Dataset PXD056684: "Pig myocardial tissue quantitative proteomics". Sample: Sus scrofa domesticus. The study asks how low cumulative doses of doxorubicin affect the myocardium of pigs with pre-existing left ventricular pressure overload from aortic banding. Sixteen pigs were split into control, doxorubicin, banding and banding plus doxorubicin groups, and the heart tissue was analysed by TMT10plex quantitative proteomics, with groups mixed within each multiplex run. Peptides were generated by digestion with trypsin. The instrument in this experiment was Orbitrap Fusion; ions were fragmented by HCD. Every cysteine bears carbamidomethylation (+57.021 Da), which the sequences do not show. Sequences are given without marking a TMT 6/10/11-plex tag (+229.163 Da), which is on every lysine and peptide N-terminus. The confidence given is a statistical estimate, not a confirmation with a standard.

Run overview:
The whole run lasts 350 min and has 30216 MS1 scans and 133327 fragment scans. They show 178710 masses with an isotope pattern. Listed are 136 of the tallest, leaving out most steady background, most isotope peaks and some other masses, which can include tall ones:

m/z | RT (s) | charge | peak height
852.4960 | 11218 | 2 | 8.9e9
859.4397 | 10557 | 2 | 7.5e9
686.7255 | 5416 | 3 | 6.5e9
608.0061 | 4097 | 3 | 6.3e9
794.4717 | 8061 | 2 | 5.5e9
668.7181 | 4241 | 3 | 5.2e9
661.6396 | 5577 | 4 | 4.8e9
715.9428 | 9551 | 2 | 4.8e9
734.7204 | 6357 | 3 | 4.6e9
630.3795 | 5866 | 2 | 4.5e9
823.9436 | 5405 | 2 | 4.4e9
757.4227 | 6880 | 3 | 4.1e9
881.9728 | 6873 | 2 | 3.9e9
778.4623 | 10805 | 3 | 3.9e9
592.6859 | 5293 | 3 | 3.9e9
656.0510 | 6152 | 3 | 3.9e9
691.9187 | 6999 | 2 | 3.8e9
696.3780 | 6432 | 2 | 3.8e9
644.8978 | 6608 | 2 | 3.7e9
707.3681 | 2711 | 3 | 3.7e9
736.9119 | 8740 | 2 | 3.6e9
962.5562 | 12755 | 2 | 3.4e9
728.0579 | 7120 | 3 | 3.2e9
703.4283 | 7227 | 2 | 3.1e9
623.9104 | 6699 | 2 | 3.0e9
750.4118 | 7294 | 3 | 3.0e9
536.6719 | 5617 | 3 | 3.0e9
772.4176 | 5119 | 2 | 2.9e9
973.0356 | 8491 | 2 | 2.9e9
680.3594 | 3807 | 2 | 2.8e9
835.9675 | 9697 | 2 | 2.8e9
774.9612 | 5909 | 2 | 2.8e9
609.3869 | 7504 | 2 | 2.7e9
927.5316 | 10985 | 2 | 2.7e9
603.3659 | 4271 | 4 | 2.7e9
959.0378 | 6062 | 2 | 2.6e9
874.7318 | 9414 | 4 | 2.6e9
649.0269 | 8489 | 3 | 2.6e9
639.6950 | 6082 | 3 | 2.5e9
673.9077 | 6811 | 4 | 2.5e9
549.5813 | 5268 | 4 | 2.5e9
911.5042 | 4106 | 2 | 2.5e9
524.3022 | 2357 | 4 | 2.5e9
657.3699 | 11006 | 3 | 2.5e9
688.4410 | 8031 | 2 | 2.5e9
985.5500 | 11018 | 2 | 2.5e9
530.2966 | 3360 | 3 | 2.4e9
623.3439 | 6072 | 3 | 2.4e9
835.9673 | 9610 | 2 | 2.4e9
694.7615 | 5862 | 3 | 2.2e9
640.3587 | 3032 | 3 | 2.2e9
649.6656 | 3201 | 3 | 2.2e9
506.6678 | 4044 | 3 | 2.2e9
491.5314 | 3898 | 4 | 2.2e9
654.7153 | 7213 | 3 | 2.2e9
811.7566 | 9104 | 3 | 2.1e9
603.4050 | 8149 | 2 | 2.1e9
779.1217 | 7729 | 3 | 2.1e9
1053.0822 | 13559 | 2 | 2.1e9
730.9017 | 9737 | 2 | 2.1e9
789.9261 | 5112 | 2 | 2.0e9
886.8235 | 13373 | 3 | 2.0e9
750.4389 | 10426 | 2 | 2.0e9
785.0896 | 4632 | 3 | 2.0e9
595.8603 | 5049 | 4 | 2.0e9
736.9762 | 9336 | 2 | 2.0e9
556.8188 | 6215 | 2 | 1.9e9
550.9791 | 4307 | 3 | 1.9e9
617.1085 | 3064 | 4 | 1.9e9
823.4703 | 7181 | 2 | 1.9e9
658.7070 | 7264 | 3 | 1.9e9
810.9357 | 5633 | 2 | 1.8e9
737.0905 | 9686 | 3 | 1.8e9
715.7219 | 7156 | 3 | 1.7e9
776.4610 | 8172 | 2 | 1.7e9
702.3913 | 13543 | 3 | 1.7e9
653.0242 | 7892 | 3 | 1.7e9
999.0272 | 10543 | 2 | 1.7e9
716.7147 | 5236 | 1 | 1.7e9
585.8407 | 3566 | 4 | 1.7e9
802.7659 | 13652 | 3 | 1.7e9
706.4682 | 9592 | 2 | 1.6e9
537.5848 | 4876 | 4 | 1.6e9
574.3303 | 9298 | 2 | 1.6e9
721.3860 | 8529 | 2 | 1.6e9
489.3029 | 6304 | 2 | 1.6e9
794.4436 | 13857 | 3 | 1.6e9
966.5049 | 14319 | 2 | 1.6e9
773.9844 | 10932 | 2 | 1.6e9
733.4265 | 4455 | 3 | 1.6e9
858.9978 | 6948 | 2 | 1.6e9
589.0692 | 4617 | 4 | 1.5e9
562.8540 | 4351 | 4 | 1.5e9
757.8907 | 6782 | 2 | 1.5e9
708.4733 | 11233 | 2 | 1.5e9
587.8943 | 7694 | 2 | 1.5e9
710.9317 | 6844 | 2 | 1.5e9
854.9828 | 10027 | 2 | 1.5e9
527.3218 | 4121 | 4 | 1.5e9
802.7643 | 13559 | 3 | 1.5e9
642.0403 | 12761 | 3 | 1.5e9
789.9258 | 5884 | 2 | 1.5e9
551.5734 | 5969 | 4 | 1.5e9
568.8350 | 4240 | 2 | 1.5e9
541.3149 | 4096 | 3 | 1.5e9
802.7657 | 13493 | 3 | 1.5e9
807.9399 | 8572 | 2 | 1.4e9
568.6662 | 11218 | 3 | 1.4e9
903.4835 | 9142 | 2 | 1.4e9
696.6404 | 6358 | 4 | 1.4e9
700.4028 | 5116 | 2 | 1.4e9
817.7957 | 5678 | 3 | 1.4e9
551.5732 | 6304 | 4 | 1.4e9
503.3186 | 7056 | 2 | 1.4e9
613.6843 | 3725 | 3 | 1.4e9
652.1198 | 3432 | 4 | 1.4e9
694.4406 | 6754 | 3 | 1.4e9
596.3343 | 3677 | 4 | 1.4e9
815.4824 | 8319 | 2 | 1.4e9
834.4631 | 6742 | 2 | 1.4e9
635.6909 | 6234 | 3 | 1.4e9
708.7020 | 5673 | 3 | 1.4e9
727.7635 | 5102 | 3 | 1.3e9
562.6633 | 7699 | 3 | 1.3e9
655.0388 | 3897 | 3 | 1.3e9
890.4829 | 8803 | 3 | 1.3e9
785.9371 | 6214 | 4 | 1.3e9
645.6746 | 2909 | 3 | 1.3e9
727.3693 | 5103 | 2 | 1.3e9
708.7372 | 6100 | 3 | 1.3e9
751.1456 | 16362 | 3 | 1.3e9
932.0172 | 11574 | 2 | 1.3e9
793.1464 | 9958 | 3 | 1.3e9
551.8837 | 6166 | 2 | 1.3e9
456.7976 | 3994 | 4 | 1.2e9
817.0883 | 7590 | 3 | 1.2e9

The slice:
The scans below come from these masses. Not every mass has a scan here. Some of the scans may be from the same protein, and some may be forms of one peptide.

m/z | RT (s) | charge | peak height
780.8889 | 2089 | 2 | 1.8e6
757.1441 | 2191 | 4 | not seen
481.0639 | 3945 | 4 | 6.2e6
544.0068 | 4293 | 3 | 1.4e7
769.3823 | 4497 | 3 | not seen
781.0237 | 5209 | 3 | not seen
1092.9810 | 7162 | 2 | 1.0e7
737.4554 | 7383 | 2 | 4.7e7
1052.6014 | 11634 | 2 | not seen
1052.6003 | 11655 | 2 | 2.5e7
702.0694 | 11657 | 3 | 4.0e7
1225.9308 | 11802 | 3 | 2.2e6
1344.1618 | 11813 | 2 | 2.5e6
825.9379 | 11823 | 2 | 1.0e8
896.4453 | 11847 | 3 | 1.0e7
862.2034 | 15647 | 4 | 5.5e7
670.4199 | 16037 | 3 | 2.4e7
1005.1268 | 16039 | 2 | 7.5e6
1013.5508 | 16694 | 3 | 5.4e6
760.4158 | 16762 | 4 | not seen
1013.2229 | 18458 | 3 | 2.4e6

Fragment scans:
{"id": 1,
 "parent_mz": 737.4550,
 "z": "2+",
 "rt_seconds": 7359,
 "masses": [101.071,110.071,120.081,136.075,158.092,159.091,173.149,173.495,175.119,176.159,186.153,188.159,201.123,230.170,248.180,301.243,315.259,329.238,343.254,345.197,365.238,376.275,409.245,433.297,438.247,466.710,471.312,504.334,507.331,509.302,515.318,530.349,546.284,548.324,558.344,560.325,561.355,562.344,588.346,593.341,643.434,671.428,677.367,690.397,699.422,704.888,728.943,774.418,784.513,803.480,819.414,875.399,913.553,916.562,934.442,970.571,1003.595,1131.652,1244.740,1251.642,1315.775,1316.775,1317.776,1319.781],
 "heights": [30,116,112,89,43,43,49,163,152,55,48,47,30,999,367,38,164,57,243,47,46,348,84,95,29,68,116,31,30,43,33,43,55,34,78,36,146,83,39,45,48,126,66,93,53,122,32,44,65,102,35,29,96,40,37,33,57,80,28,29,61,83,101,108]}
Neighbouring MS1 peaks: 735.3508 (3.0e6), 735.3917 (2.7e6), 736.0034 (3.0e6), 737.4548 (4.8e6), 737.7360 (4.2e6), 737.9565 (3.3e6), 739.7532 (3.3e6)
Matched peaks: 376.275: y1 +K, 504.334: y2 +Q, 561.355: y3 +G, 690.397: y4 +E, 803.480: y5 +L, 916.562: y6 +L, 1003.595: y7 +S, 1131.652: y8 +Q, 343.254: b1 +I, 471.312: b2 +Q, 558.344: b3 +S, 671.428: b4 +L, 784.513: b5 +L, 913.553: b6 +E, 970.571: b7 +G, 315.259: a1, 530.349: a3, 643.434: a4, 728.943: parent-NH3^2, 101.071: immonium Q, 230.170: cleaved tag
Top hit: IQSLLEGQK
Reliability: 99%

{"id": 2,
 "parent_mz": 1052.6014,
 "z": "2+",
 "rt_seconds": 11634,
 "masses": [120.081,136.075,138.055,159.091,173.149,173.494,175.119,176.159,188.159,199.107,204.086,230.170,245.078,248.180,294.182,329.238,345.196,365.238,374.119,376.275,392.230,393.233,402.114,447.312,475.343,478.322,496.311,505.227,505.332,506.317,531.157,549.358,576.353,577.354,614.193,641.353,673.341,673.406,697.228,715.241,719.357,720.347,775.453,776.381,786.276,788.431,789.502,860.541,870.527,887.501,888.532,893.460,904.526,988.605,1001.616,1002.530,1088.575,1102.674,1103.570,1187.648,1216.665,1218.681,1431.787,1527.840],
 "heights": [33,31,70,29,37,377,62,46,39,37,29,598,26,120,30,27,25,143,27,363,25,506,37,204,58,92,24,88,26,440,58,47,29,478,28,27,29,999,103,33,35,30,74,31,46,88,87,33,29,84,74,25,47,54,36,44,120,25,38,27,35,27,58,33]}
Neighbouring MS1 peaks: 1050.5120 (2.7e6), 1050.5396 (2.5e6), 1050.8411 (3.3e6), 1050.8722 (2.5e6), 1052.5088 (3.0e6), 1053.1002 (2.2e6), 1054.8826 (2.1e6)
Matched peaks: 376.275: y1 +K, 447.312: y2 +A, 576.353: y3 +E, 673.406: y4 +P, 788.431: y5 +D, 887.501: y6 +V, 1002.530: y7 +D, 1103.570: y8 +T, 1216.665: y9 +L, 1527.840: y12 +PTI, 393.233: b1 +Y, 506.317: b2 +I, 577.354: b3 +A, 775.453: b5 +PT, 888.532: b6 +I, 1001.616: b7 +L, 1102.674: b8 +T, 1431.787: b11 +DVD, 870.527: b6-H2O, 365.238: a1, 478.322: a2, 549.358: a3, 860.541: a6, 199.107: internal PT, 641.353: internal PTILTD, 136.075: immonium Y, 230.170: cleaved tag
Top hit: YIAPTILTDVDPEAK
Reliability: 99%

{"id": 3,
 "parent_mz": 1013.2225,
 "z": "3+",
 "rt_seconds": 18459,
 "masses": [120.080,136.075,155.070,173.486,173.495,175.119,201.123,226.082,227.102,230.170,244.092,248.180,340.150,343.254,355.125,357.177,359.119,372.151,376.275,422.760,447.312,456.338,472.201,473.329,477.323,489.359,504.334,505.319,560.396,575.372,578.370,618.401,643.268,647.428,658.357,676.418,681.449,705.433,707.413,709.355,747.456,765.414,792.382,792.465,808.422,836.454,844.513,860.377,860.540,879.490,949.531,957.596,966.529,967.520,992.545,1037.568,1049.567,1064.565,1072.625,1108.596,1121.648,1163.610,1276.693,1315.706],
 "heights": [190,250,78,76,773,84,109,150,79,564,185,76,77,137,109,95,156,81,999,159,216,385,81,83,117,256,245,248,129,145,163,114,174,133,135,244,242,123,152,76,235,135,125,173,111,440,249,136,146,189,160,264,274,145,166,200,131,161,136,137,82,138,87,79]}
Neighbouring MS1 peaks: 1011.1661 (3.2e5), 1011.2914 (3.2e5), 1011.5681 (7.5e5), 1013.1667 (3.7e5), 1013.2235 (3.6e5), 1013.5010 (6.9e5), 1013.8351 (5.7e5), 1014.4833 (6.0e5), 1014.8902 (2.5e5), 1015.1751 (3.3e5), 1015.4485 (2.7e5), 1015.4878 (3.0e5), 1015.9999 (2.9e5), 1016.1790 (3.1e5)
Matched peaks: 376.275: y1 +K, 477.323: y2 +T, 578.370: y3 +T, 707.413: y4 +E, 836.454: y5 +E, 992.545: y7 +GV, 1049.567: y8 +G, 1163.610: y9 +N, 1276.693: y10 +I, 343.254: b1 +L, 456.338: b2 +L, 681.449: b4 +PQ, 844.513: b5 +Y, 957.596: b6 +L, 1072.625: b7 +D, 1315.706: b9 +QD, 357.177: internal LDQ, 359.119: internal DQD, 472.201: internal LDQD, 136.075: immonium Y, 230.170: cleaved tag
Top hit: LLPQYLDQDLYAVINGGVEETTK
Reliability: 99%

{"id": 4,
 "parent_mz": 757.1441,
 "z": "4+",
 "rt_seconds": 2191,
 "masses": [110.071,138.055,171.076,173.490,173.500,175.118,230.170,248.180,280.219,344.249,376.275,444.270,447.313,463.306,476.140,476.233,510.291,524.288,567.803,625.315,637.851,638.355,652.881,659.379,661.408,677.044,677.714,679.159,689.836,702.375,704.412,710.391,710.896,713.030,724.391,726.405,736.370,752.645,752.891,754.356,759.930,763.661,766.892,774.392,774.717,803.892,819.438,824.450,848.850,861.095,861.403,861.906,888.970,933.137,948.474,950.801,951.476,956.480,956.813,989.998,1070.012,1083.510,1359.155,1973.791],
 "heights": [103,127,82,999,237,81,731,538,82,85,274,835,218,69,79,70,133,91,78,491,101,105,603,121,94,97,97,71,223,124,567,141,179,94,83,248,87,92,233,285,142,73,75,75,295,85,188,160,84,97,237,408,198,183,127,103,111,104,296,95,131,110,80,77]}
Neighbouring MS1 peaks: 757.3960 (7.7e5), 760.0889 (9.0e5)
Matched peaks: 376.275: y1 +K, 447.313: y2 +A, 704.412: y5 +GAE, 819.438: y6 +D, 652.881: y9^2 +GKA, 710.391: y10^2 +D, 759.930: y11^2 +V, 824.450: y12^2 +E, 888.970: y13^2 +E, 989.998: y15^2 +SD, 1070.012: y16^2 +C, 444.270: b5^2, 524.288: b6^2 +C, 567.803: b7^2 +S, 625.315: b8^2 +D, 689.836: b9^2 +E, 754.356: b10^2 +E, 803.892: b11^2 +V, 861.403: b12^2 +D, 736.370: b15^3 +GKA, 774.717: b16^3 +D, 752.645: parent-H2O^4, 752.891: parent-NH3^4, 230.170: cleaved tag, 710.896: y10^2 isotope, 861.906: b12^2 isotope
Top hit: KGAGDCSDEEVDGKADGAEAK
Reliability: 99%

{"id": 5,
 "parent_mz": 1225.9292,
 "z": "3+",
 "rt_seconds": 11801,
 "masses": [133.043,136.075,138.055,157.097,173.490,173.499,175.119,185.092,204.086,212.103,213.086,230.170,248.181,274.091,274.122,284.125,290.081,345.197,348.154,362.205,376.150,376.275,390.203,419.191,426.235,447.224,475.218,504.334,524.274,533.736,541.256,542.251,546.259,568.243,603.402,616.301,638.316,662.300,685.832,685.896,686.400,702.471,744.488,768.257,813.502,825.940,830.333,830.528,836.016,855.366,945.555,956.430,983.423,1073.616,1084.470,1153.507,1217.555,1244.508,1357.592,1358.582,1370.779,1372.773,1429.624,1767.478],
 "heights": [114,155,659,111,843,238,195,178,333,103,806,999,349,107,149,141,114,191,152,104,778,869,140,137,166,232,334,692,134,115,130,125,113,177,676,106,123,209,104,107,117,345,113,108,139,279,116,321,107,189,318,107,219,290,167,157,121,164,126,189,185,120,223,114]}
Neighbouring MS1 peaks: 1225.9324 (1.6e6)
Matched peaks: 376.275: y1 +K, 504.334: y2 +Q, 603.402: y3 +V, 702.471: y4 +V, 830.528: y5 +Q, 945.555: y6 +D, 1073.616: y7 +Q, 1370.779: y10 +PSL, 685.896: y10^2, 524.274: b2 +YM, 638.316: b3 +N, 855.366: b5 +CG, 983.423: b6 +Q, 1084.470: b7 +T, 1244.508: b8 +C, 1357.592: b9 +I, 813.502: y5-NH3, 284.125: internal APD, 376.150: internal PDY, 426.235: internal PSLQ, 475.218: internal PDYV, 133.043: immonium C(cam), 136.075: immonium Y, 230.170: cleaved tag, 686.400: y10^2 isotope
Top hit: YMNCGQTCIAPDYVLCEPSLQDQVVQK selected as M+1
Reliability: 99%

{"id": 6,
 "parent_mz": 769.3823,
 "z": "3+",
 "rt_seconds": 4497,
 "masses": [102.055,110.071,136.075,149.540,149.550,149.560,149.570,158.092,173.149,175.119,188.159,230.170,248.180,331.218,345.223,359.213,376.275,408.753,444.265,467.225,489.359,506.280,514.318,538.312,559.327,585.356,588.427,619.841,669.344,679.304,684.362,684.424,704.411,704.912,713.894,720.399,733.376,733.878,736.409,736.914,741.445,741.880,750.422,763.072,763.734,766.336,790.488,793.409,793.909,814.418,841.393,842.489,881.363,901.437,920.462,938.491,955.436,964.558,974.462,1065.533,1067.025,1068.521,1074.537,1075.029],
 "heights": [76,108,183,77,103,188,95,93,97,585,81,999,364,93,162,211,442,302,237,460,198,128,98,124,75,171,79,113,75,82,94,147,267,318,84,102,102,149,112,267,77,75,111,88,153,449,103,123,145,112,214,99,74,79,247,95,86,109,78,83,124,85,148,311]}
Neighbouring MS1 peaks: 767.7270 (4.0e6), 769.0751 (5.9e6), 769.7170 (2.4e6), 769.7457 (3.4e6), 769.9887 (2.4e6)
Matched peaks: 175.119: y1 +R, 467.225: y3 +YE, 679.304: y5 +PD, 766.336: y6 +S, 881.363: y7 +D, 733.376: y10^2 +NIK, 974.462: y14^2, 359.213: b1 +E, 506.280: b2 +F, 669.344: b3 +Y, 841.393: b5 +GD, 955.436: b6 +N, 1068.521: b7 +I, 814.418: b10^2 +KDS, 920.462: b12^2 +PD, 158.092: y1-NH3, 331.218: a1, 102.055: immonium E, 136.075: immonium Y, 230.170: cleaved tag, 733.878: y10^2 isotope
Top hit: EFYGDNIKDSPDYER
Reliability: 99%

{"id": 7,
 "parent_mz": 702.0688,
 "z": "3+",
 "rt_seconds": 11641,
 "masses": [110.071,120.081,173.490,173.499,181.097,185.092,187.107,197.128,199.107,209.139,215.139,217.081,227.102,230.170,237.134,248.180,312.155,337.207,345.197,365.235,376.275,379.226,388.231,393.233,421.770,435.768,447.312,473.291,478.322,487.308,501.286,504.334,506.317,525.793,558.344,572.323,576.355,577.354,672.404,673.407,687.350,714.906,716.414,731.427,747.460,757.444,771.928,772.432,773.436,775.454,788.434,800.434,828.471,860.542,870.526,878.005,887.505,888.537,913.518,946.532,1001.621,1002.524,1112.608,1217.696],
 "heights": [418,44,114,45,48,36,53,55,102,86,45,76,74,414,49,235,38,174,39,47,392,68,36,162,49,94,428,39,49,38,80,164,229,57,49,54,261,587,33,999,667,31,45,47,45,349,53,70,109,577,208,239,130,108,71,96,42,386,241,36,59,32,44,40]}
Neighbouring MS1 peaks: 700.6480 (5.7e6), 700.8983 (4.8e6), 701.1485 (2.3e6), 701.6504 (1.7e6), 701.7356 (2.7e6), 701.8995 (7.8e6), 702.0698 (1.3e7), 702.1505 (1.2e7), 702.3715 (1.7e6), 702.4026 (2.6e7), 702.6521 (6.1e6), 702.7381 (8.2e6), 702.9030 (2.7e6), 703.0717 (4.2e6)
Same neutral mass as scan 2, in a different charge state and at about the same time. Shared peaks include scan 2's b7, y1, y2, y3, y4, y5, y6 and y7.
Matched peaks: 376.275: y1 +K, 447.312: y2 +A, 576.355: y3 +E, 673.407: y4 +P, 337.207: y4^2, 788.434: y5 +D, 887.505: y6 +V, 1002.524: y7 +D, 393.233: b1 +Y, 506.317: b2 +I, 577.354: b3 +A, 775.454: b5 +PT, 888.537: b6 +I, 1001.621: b7 +L, 1217.696: b9 +TD, 558.344: y3-H2O, 757.444: b5-H2O, 870.526: b6-H2O, 365.235: a1, 478.322: a2, 747.460: a5, 860.542: a6, 181.097: internal PT-H2O, 197.128: internal TI-H2O, 199.107: internal PT, 215.139: internal TI, 217.081: internal TD, 227.102: internal PE, 312.155: internal VDP, 230.170: cleaved tag
Top hit: YIAPTILTDVDPEAK
Reliability: 99%

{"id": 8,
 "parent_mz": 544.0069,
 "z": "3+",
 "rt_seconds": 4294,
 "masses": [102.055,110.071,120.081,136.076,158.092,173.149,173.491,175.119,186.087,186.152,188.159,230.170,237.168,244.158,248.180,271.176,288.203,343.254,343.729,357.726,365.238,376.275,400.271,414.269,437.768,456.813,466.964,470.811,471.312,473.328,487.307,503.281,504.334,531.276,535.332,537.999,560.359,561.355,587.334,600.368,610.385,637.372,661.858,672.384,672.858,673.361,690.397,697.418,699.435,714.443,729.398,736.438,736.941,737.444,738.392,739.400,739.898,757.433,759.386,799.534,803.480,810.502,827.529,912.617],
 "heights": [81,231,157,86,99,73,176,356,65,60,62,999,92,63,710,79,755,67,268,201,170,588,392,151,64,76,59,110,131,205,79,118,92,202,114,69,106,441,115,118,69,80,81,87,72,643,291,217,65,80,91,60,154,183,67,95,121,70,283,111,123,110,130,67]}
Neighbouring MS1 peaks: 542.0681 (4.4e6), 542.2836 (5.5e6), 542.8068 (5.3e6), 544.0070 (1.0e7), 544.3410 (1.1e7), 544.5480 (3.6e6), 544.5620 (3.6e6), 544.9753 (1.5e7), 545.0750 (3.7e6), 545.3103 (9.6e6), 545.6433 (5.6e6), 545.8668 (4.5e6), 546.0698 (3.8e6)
Relative to scan 1, the neutral mass is about 156.10 Da heavier. The peaks in common include scan 1's y1, y2, y3, y4 and y5. Shifted by that mass: that scan's b3 to 714.443 (b4 here), b4 to 827.529 (b5 here).
Matched peaks: 376.275: y1 +K, 504.334: y2 +Q, 561.355: y3 +G, 690.397: y4 +E, 803.480: y5 +L, 714.443: b4, 357.726: b4^2, 827.529: b5 +L, 414.269: b5^2, 470.811: b6^2 +L, 535.332: b7^2 +E, 487.307: y2-NH3, 244.158: y2-NH3^2, 672.384: y4-H2O, 610.385: b3-NH3, 697.418: b4-NH3, 810.502: b5-NH3, 799.534: a5, 537.999: parent-H2O^3, 102.055: immonium E, 230.170: cleaved tag, 471.312: b6^2 isotope
Top hit: RIQSLLEGQK
Reliability: 99%

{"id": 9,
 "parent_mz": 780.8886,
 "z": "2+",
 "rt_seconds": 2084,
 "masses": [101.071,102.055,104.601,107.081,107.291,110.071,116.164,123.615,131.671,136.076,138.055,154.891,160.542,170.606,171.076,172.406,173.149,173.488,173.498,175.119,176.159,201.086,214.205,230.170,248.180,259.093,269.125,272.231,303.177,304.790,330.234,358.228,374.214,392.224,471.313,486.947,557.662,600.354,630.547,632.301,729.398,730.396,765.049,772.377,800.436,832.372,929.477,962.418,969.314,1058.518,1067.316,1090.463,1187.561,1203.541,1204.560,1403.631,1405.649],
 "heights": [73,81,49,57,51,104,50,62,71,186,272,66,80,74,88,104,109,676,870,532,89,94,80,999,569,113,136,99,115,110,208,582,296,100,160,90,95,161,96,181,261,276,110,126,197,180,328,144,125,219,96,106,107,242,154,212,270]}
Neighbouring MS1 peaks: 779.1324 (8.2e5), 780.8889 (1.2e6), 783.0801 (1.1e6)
Matched peaks: 175.119: y1 +R, 303.177: y2 +Q, 374.214: y3 +A, 632.301: y5 +EE, 832.372: y7 +AE, 1090.463: y9 +EE, 1203.541: y10 +L, 358.228: b1 +Q, 471.313: b2 +L, 600.354: b3 +E, 729.398: b4 +E, 800.436: b5 +A, 929.477: b6 +E, 1058.518: b7 +E, 1187.561: b8 +E, 330.234: a1, 772.377: parent-NH3^2, 101.071: immonium Q, 102.055: immonium E, 230.170: cleaved tag
Top hit: QLEEAEEEAQR
Reliability: 99%

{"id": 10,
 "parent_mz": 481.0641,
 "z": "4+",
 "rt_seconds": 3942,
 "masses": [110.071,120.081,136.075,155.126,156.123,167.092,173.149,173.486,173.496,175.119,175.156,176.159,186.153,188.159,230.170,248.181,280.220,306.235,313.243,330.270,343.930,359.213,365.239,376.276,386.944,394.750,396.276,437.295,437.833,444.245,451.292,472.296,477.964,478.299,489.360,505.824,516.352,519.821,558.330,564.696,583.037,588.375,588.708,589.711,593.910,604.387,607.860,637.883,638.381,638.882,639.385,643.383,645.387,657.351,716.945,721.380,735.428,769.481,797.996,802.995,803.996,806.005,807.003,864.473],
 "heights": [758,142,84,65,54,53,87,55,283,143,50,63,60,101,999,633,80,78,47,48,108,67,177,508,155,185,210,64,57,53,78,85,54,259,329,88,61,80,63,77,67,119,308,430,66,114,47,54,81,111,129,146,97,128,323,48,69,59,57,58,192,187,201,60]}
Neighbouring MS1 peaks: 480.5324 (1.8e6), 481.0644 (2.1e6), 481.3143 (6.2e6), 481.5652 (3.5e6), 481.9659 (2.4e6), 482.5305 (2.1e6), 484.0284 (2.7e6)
Matched peaks: 376.276: y1 +K, 489.360: y2 +L, 604.387: y3 +D, 735.428: y4 +M, 864.473: y5 +E, 593.910: b4^2, 396.276: b4^3, 716.945: b6^2 +MD, 478.299: b6^3, 359.213: y4-H2O^2, 230.170: cleaved tag
Top hit: KKLEMDLK
Reliability: 99%

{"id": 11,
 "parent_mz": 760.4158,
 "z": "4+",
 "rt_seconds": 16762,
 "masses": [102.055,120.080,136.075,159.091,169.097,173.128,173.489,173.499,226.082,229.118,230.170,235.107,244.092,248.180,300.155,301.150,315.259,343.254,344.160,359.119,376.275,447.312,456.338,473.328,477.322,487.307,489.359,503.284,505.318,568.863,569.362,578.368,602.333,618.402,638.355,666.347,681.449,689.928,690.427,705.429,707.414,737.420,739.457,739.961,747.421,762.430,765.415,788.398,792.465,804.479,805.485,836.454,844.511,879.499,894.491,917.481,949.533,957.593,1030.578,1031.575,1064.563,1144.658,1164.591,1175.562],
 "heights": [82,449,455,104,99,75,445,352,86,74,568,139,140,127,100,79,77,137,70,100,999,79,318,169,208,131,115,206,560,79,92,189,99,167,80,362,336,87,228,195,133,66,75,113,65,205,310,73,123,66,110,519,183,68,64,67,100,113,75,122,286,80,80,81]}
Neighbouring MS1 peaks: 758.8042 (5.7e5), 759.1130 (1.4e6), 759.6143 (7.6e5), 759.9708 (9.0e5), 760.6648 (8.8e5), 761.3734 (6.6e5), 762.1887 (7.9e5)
Against scan 3, the neutral mass is about 0.99 Da heavier. Recurring here: scan 3's b4, b5, b6, y1, y2, y3, y4 and y5. Moved by the same mass: scan 3's y9 to 1164.591.
Matched peaks: 376.275: y1 +K, 477.322: y2 +T, 578.368: y3 +T, 707.414: y4 +E, 836.454: y5 +E, 1164.591: y9, 343.254: b1 +L, 456.338: b2 +L, 681.449: b4 +PQ, 844.511: b5 +Y, 957.593: b6 +L, 315.259: a1, 359.119: internal DQD, 102.055: immonium E, 136.075: immonium Y, 230.170: cleaved tag
Top hit: LLPQYLDQDLYAVIN(deam)GGVEETTK
Reliability: 85%

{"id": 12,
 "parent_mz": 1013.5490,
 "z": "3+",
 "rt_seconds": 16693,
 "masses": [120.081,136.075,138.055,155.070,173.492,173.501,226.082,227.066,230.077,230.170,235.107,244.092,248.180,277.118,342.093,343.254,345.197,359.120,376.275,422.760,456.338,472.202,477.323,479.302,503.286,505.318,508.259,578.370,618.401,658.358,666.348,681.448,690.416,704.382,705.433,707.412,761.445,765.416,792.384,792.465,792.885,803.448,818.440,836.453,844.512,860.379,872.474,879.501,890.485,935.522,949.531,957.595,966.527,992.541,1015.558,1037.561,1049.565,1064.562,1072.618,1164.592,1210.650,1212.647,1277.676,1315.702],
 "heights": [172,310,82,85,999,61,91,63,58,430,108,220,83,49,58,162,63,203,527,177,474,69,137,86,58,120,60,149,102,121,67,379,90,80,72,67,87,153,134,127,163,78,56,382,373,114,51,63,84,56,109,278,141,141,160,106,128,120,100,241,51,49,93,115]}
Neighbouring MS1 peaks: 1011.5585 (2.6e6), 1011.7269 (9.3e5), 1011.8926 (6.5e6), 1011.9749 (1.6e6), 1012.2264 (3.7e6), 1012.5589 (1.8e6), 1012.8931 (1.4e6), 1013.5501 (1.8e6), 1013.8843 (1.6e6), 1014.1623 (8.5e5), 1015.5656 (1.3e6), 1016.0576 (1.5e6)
Same neutral mass as scan 11, in a different charge state. Recurring here: scan 11's b5, b6, y1, y2, y3, y4, y5 and y9.
Matched peaks: 376.275: y1 +K, 477.323: y2 +T, 578.370: y3 +T, 707.412: y4 +E, 836.453: y5 +E, 935.522: y6 +V, 992.541: y7 +G, 1049.565: y8 +G, 1164.592: y9 +N(deam), 1277.676: y10 +I, 343.254: b1 +L, 456.338: b2 +L, 681.448: b4 +PQ, 844.512: b5 +Y, 957.595: b6 +L, 1072.618: b7 +D, 1315.702: b9 +QD, 818.440: y5-H2O, 230.077: internal N(deam)GG, 235.107: internal YA, 244.092: internal DQ, 359.120: internal DQD, 472.202: internal LDQD, 136.075: immonium Y, 230.170: cleaved tag
Top hit: LLPQYLDQDLYAVIN(deam)GGVEETTK
Reliability: 99%

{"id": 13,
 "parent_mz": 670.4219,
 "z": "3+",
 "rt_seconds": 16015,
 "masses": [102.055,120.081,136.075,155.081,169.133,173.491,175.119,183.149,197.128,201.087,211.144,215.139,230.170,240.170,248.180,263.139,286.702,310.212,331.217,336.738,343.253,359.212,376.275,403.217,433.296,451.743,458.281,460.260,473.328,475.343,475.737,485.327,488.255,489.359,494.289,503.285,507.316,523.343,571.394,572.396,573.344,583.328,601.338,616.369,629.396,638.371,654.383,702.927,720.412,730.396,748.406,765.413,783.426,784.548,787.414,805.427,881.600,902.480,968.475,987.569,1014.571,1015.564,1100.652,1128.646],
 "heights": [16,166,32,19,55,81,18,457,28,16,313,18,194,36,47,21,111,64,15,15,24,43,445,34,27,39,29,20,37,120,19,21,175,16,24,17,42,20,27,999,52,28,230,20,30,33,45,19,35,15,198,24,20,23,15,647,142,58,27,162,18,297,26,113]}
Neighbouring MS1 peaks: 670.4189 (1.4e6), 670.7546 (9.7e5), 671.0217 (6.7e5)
Matched peaks: 376.275: y1 +K, 475.343: y2 +V, 572.396: y3 +P, 286.702: y3^2, 784.548: y5 +IV, 881.600: y6 +P, 359.212: b1 +E, 488.255: b2 +E, 601.338: b3 +I, 748.406: b4 +F, 805.427: b5 +G, 902.480: b6 +P, 1015.564: b7 +I, 1128.646: b8 +L, 583.328: b3-H2O, 730.396: b4-H2O, 787.414: b5-H2O, 331.217: a1, 460.260: a2, 573.344: a3, 720.412: a4, 987.569: a7, 1100.652: a8, 155.081: internal GP, 169.133: internal VP-CO, 183.149: internal PI-CO, 197.128: internal VP, 211.144: internal PI, 310.212: internal PIV, 102.055: immonium E, 120.081: immonium F, 230.170: cleaved tag
Top hit: EEIFGPILPIVPVK
Reliability: 99%

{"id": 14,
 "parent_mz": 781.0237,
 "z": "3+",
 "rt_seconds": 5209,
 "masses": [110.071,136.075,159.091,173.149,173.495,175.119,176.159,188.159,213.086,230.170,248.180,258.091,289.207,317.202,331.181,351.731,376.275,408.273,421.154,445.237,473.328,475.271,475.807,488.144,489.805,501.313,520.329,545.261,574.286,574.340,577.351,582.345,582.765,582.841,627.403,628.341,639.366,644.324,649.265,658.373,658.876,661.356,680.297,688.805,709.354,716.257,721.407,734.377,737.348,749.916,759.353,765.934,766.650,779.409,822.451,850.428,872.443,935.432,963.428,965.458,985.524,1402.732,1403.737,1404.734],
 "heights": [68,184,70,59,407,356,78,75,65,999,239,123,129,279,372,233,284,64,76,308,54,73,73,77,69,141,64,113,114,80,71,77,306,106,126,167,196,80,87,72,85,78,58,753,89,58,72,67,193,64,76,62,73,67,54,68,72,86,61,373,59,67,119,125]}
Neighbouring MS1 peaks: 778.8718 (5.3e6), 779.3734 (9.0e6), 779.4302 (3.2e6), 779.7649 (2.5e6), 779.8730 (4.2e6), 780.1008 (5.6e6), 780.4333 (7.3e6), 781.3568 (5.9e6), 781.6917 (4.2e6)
Matched peaks: 175.119: y1 +R, 661.356: y5, 331.181: y5^2, 445.237: y7^2 +LD, 582.765: y9^2 +CD, 688.805: y11^2 +PD, 317.202: b1 +S, 574.286: b3 +PC, 737.348: b4 +Y, 850.428: b5 +I, 965.458: b6 +D, 545.261: y4-NH3, 644.324: y5-NH3, 759.353: y6-NH3, 872.443: y7-NH3, 680.297: y11-NH3^2, 289.207: a1, 709.354: a4, 213.086: internal DP, 258.091: internal PC, 421.154: internal PCY, 488.144: internal DPDC, 649.265: internal PCYID, 716.257: internal PDCDLD, 136.075: immonium Y, 230.170: cleaved tag
Top hit: SPCYIDPDCDLDVACRR
Reliability: 99%

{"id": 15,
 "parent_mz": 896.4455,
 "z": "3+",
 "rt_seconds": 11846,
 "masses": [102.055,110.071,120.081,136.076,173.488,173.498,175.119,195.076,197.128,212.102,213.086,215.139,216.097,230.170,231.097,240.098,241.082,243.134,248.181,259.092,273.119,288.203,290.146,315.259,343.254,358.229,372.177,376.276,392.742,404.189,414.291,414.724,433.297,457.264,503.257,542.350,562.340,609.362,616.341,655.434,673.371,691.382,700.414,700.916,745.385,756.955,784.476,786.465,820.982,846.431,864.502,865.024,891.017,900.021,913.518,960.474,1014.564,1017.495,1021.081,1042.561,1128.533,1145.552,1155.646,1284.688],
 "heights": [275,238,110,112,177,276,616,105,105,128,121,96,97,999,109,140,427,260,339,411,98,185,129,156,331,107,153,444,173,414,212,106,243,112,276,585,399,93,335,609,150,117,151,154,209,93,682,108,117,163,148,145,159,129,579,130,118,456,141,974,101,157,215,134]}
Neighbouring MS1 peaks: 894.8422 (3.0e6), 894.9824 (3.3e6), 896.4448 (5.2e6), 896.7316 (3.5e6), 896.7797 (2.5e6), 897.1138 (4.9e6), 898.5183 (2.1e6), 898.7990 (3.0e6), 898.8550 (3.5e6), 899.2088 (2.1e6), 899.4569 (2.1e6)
Matched peaks: 175.119: y1 +R, 290.146: y2 +D, 404.189: y3 +N, 503.257: y4 +V, 616.341: y5 +L, 745.385: y6 +E, 846.431: y7 +T, 960.474: y8 +N, 1017.495: y9 +G, 1145.552: y10 +Q, 343.254: b1 +I, 414.291: b2 +A, 542.350: b3 +Q, 655.434: b4 +L, 784.476: b5 +E, 913.518: b6 +E, 1042.561: b7 +E, 1155.646: b8 +L, 1284.688: b9 +E, 273.119: y2-NH3, 1128.533: y10-NH3, 315.259: a1, 1014.564: a7, 213.086: internal TE-H2O, 215.139: internal LE-CO, 216.097: internal NT, 231.097: internal TE, 241.082: internal EE-H2O, 243.134: internal LE, 259.092: internal EE, 372.177: internal LEE, 102.055: immonium E, 230.170: cleaved tag
Top hit: IAQLEEELEEEQGNTELVNDR
Reliability: 99%

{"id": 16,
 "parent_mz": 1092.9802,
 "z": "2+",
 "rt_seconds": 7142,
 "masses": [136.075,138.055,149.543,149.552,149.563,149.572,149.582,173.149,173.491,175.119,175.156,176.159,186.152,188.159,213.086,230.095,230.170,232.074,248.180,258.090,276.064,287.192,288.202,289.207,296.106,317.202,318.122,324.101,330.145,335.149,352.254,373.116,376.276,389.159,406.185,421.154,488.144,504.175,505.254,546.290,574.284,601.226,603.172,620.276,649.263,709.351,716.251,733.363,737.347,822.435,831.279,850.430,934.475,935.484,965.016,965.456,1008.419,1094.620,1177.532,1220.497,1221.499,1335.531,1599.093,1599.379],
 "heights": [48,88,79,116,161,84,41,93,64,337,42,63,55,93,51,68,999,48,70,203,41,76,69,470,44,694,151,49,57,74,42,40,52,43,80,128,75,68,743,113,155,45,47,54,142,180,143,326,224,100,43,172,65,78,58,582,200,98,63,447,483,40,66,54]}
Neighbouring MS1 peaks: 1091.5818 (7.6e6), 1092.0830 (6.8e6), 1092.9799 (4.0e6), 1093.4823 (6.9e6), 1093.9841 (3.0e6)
Relative to scan 14, this peptide measures about 156.10 Da lighter. The peaks in common include scan 14's b1, b3, b4, b5, b6 and y1. Moved by the same mass: that scan's y5 to 505.254 (y4 here).
Matched peaks: 175.119: y1 +R, 335.149: y2 +C, 406.185: y3 +A, 505.254: y4 +V, 620.276: y5 +D, 733.363: y6 +L, 1008.419: y8 +CD, 1220.497: y10 +PD, 1335.531: y11 +D, 317.202: b1 +S, 574.284: b3 +PC, 737.347: b4 +Y, 850.430: b5 +I, 965.456: b6 +D, 1177.532: b8 +PD, 318.122: y2-NH3, 389.159: y3-NH3, 289.207: a1, 546.290: a3, 709.351: a4, 822.435: a5, 213.086: internal DP, 230.095: internal PC-CO, 232.074: internal AC, 258.090: internal PC, 276.064: internal DC, 296.106: internal CY-CO, 324.101: internal CY, 373.116: internal PDC, 421.154: internal PCY, 488.144: internal DPDC, 504.175: internal DCDL, 601.226: internal PDCDL, 649.263: internal PCYID, 716.251: internal PDCDLD, 136.075: immonium Y, 230.170: cleaved tag, 1221.499: y10 isotope
Top hit: SPCYIDPDCDLDVACR
Reliability: 99%

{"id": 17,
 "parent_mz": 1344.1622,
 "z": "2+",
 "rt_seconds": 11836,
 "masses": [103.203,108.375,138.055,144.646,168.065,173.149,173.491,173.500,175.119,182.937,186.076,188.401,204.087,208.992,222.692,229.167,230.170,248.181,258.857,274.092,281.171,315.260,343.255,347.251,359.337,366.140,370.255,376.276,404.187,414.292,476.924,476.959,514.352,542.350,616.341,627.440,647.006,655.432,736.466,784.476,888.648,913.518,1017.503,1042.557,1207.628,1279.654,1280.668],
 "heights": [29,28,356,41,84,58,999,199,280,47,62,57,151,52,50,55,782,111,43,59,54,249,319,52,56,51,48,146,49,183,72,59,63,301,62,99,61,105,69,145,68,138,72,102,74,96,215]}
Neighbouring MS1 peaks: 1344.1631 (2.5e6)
The same neutral mass as scan 15, at another charge and at about the same time. Recurring here: scan 15's b4, b5, b6, b7, y1, y3, y5 and y9.
Matched peaks: 175.119: y1 +R, 404.187: y3 +ND, 616.341: y5 +LV, 1017.503: y9, 343.255: b1 +I, 414.292: b2 +A, 542.350: b3 +Q, 655.432: b4 +L, 784.476: b5 +E, 913.518: b6 +E, 1042.557: b7 +E, 315.260: a1, 514.352: a3, 627.440: a4, 230.170: cleaved tag
Top hit: IAQLEEELEEEQGNTELVNDR
Reliability: 99%

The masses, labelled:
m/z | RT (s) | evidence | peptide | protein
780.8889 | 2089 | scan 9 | QLEEAEEEAQR | Myosin-9 (A0A480TYA2)
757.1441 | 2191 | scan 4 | KGAGDCSDEEVDGKADGAEAK | Myosin-9 (A0A480TYA2)
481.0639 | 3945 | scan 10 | KKLEMDLK | Myosin-9 (A0A480TYA2)
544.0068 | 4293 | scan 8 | RIQSLLEGQK | ALDH3A2
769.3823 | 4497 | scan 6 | EFYGDNIKDSPDYER | ALDH3A2
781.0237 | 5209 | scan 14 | SPCYIDPDCDLDVACRR | ALDH3A2
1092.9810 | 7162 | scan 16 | SPCYIDPDCDLDVACR | ALDH3A2
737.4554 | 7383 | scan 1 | IQSLLEGQK | ALDH3A2
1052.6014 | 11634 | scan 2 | YIAPTILTDVDPEAK | ALDH3A2
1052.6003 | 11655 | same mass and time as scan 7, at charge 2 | YIAPTILTDVDPEAK | ALDH3A2
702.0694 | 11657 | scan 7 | YIAPTILTDVDPEAK | ALDH3A2
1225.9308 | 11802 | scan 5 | YMNCGQTCIAPDYVLCEPSLQDQVVQK selected as M+1 | ALDH3A2
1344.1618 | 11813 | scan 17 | IAQLEEELEEEQGNTELVNDR | Myosin-9 (A0A480TYA2)
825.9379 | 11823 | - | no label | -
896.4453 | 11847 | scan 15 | IAQLEEELEEEQGNTELVNDR | Myosin-9 (A0A480TYA2)
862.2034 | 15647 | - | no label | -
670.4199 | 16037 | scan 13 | EEIFGPILPIVPVK | ALDH3A2
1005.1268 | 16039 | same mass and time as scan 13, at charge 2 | EEIFGPILPIVPVK | ALDH3A2
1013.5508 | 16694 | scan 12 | LLPQYLDQDLYAVIN(deam)GGVEETTK | ALDH3A2
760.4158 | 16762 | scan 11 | LLPQYLDQDLYAVIN(deam)GGVEETTK | ALDH3A2
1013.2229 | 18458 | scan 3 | LLPQYLDQDLYAVINGGVEETTK | ALDH3A2

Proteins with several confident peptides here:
- Scans 1, 2, 3, 5, 6, 7, 8, 11, 12, 13, 14 and 16: 9 peptides of Aldehyde dehydrogenase family 3 member A2 (ALDH3A2, A0A287BBJ7). These scans cover residues 227-249, 289-305, 311-337, 344-358, 367-376, 389-403 and 407-420 of its 578 residues.
- Scans 4, 9, 10, 15 and 17: 4 peptides of Myosin-9 (A0A480TYA2). These scans cover residues 1613-1620, 1731-1751, 1878-1888 and 1937-1957 of its 1960 residues.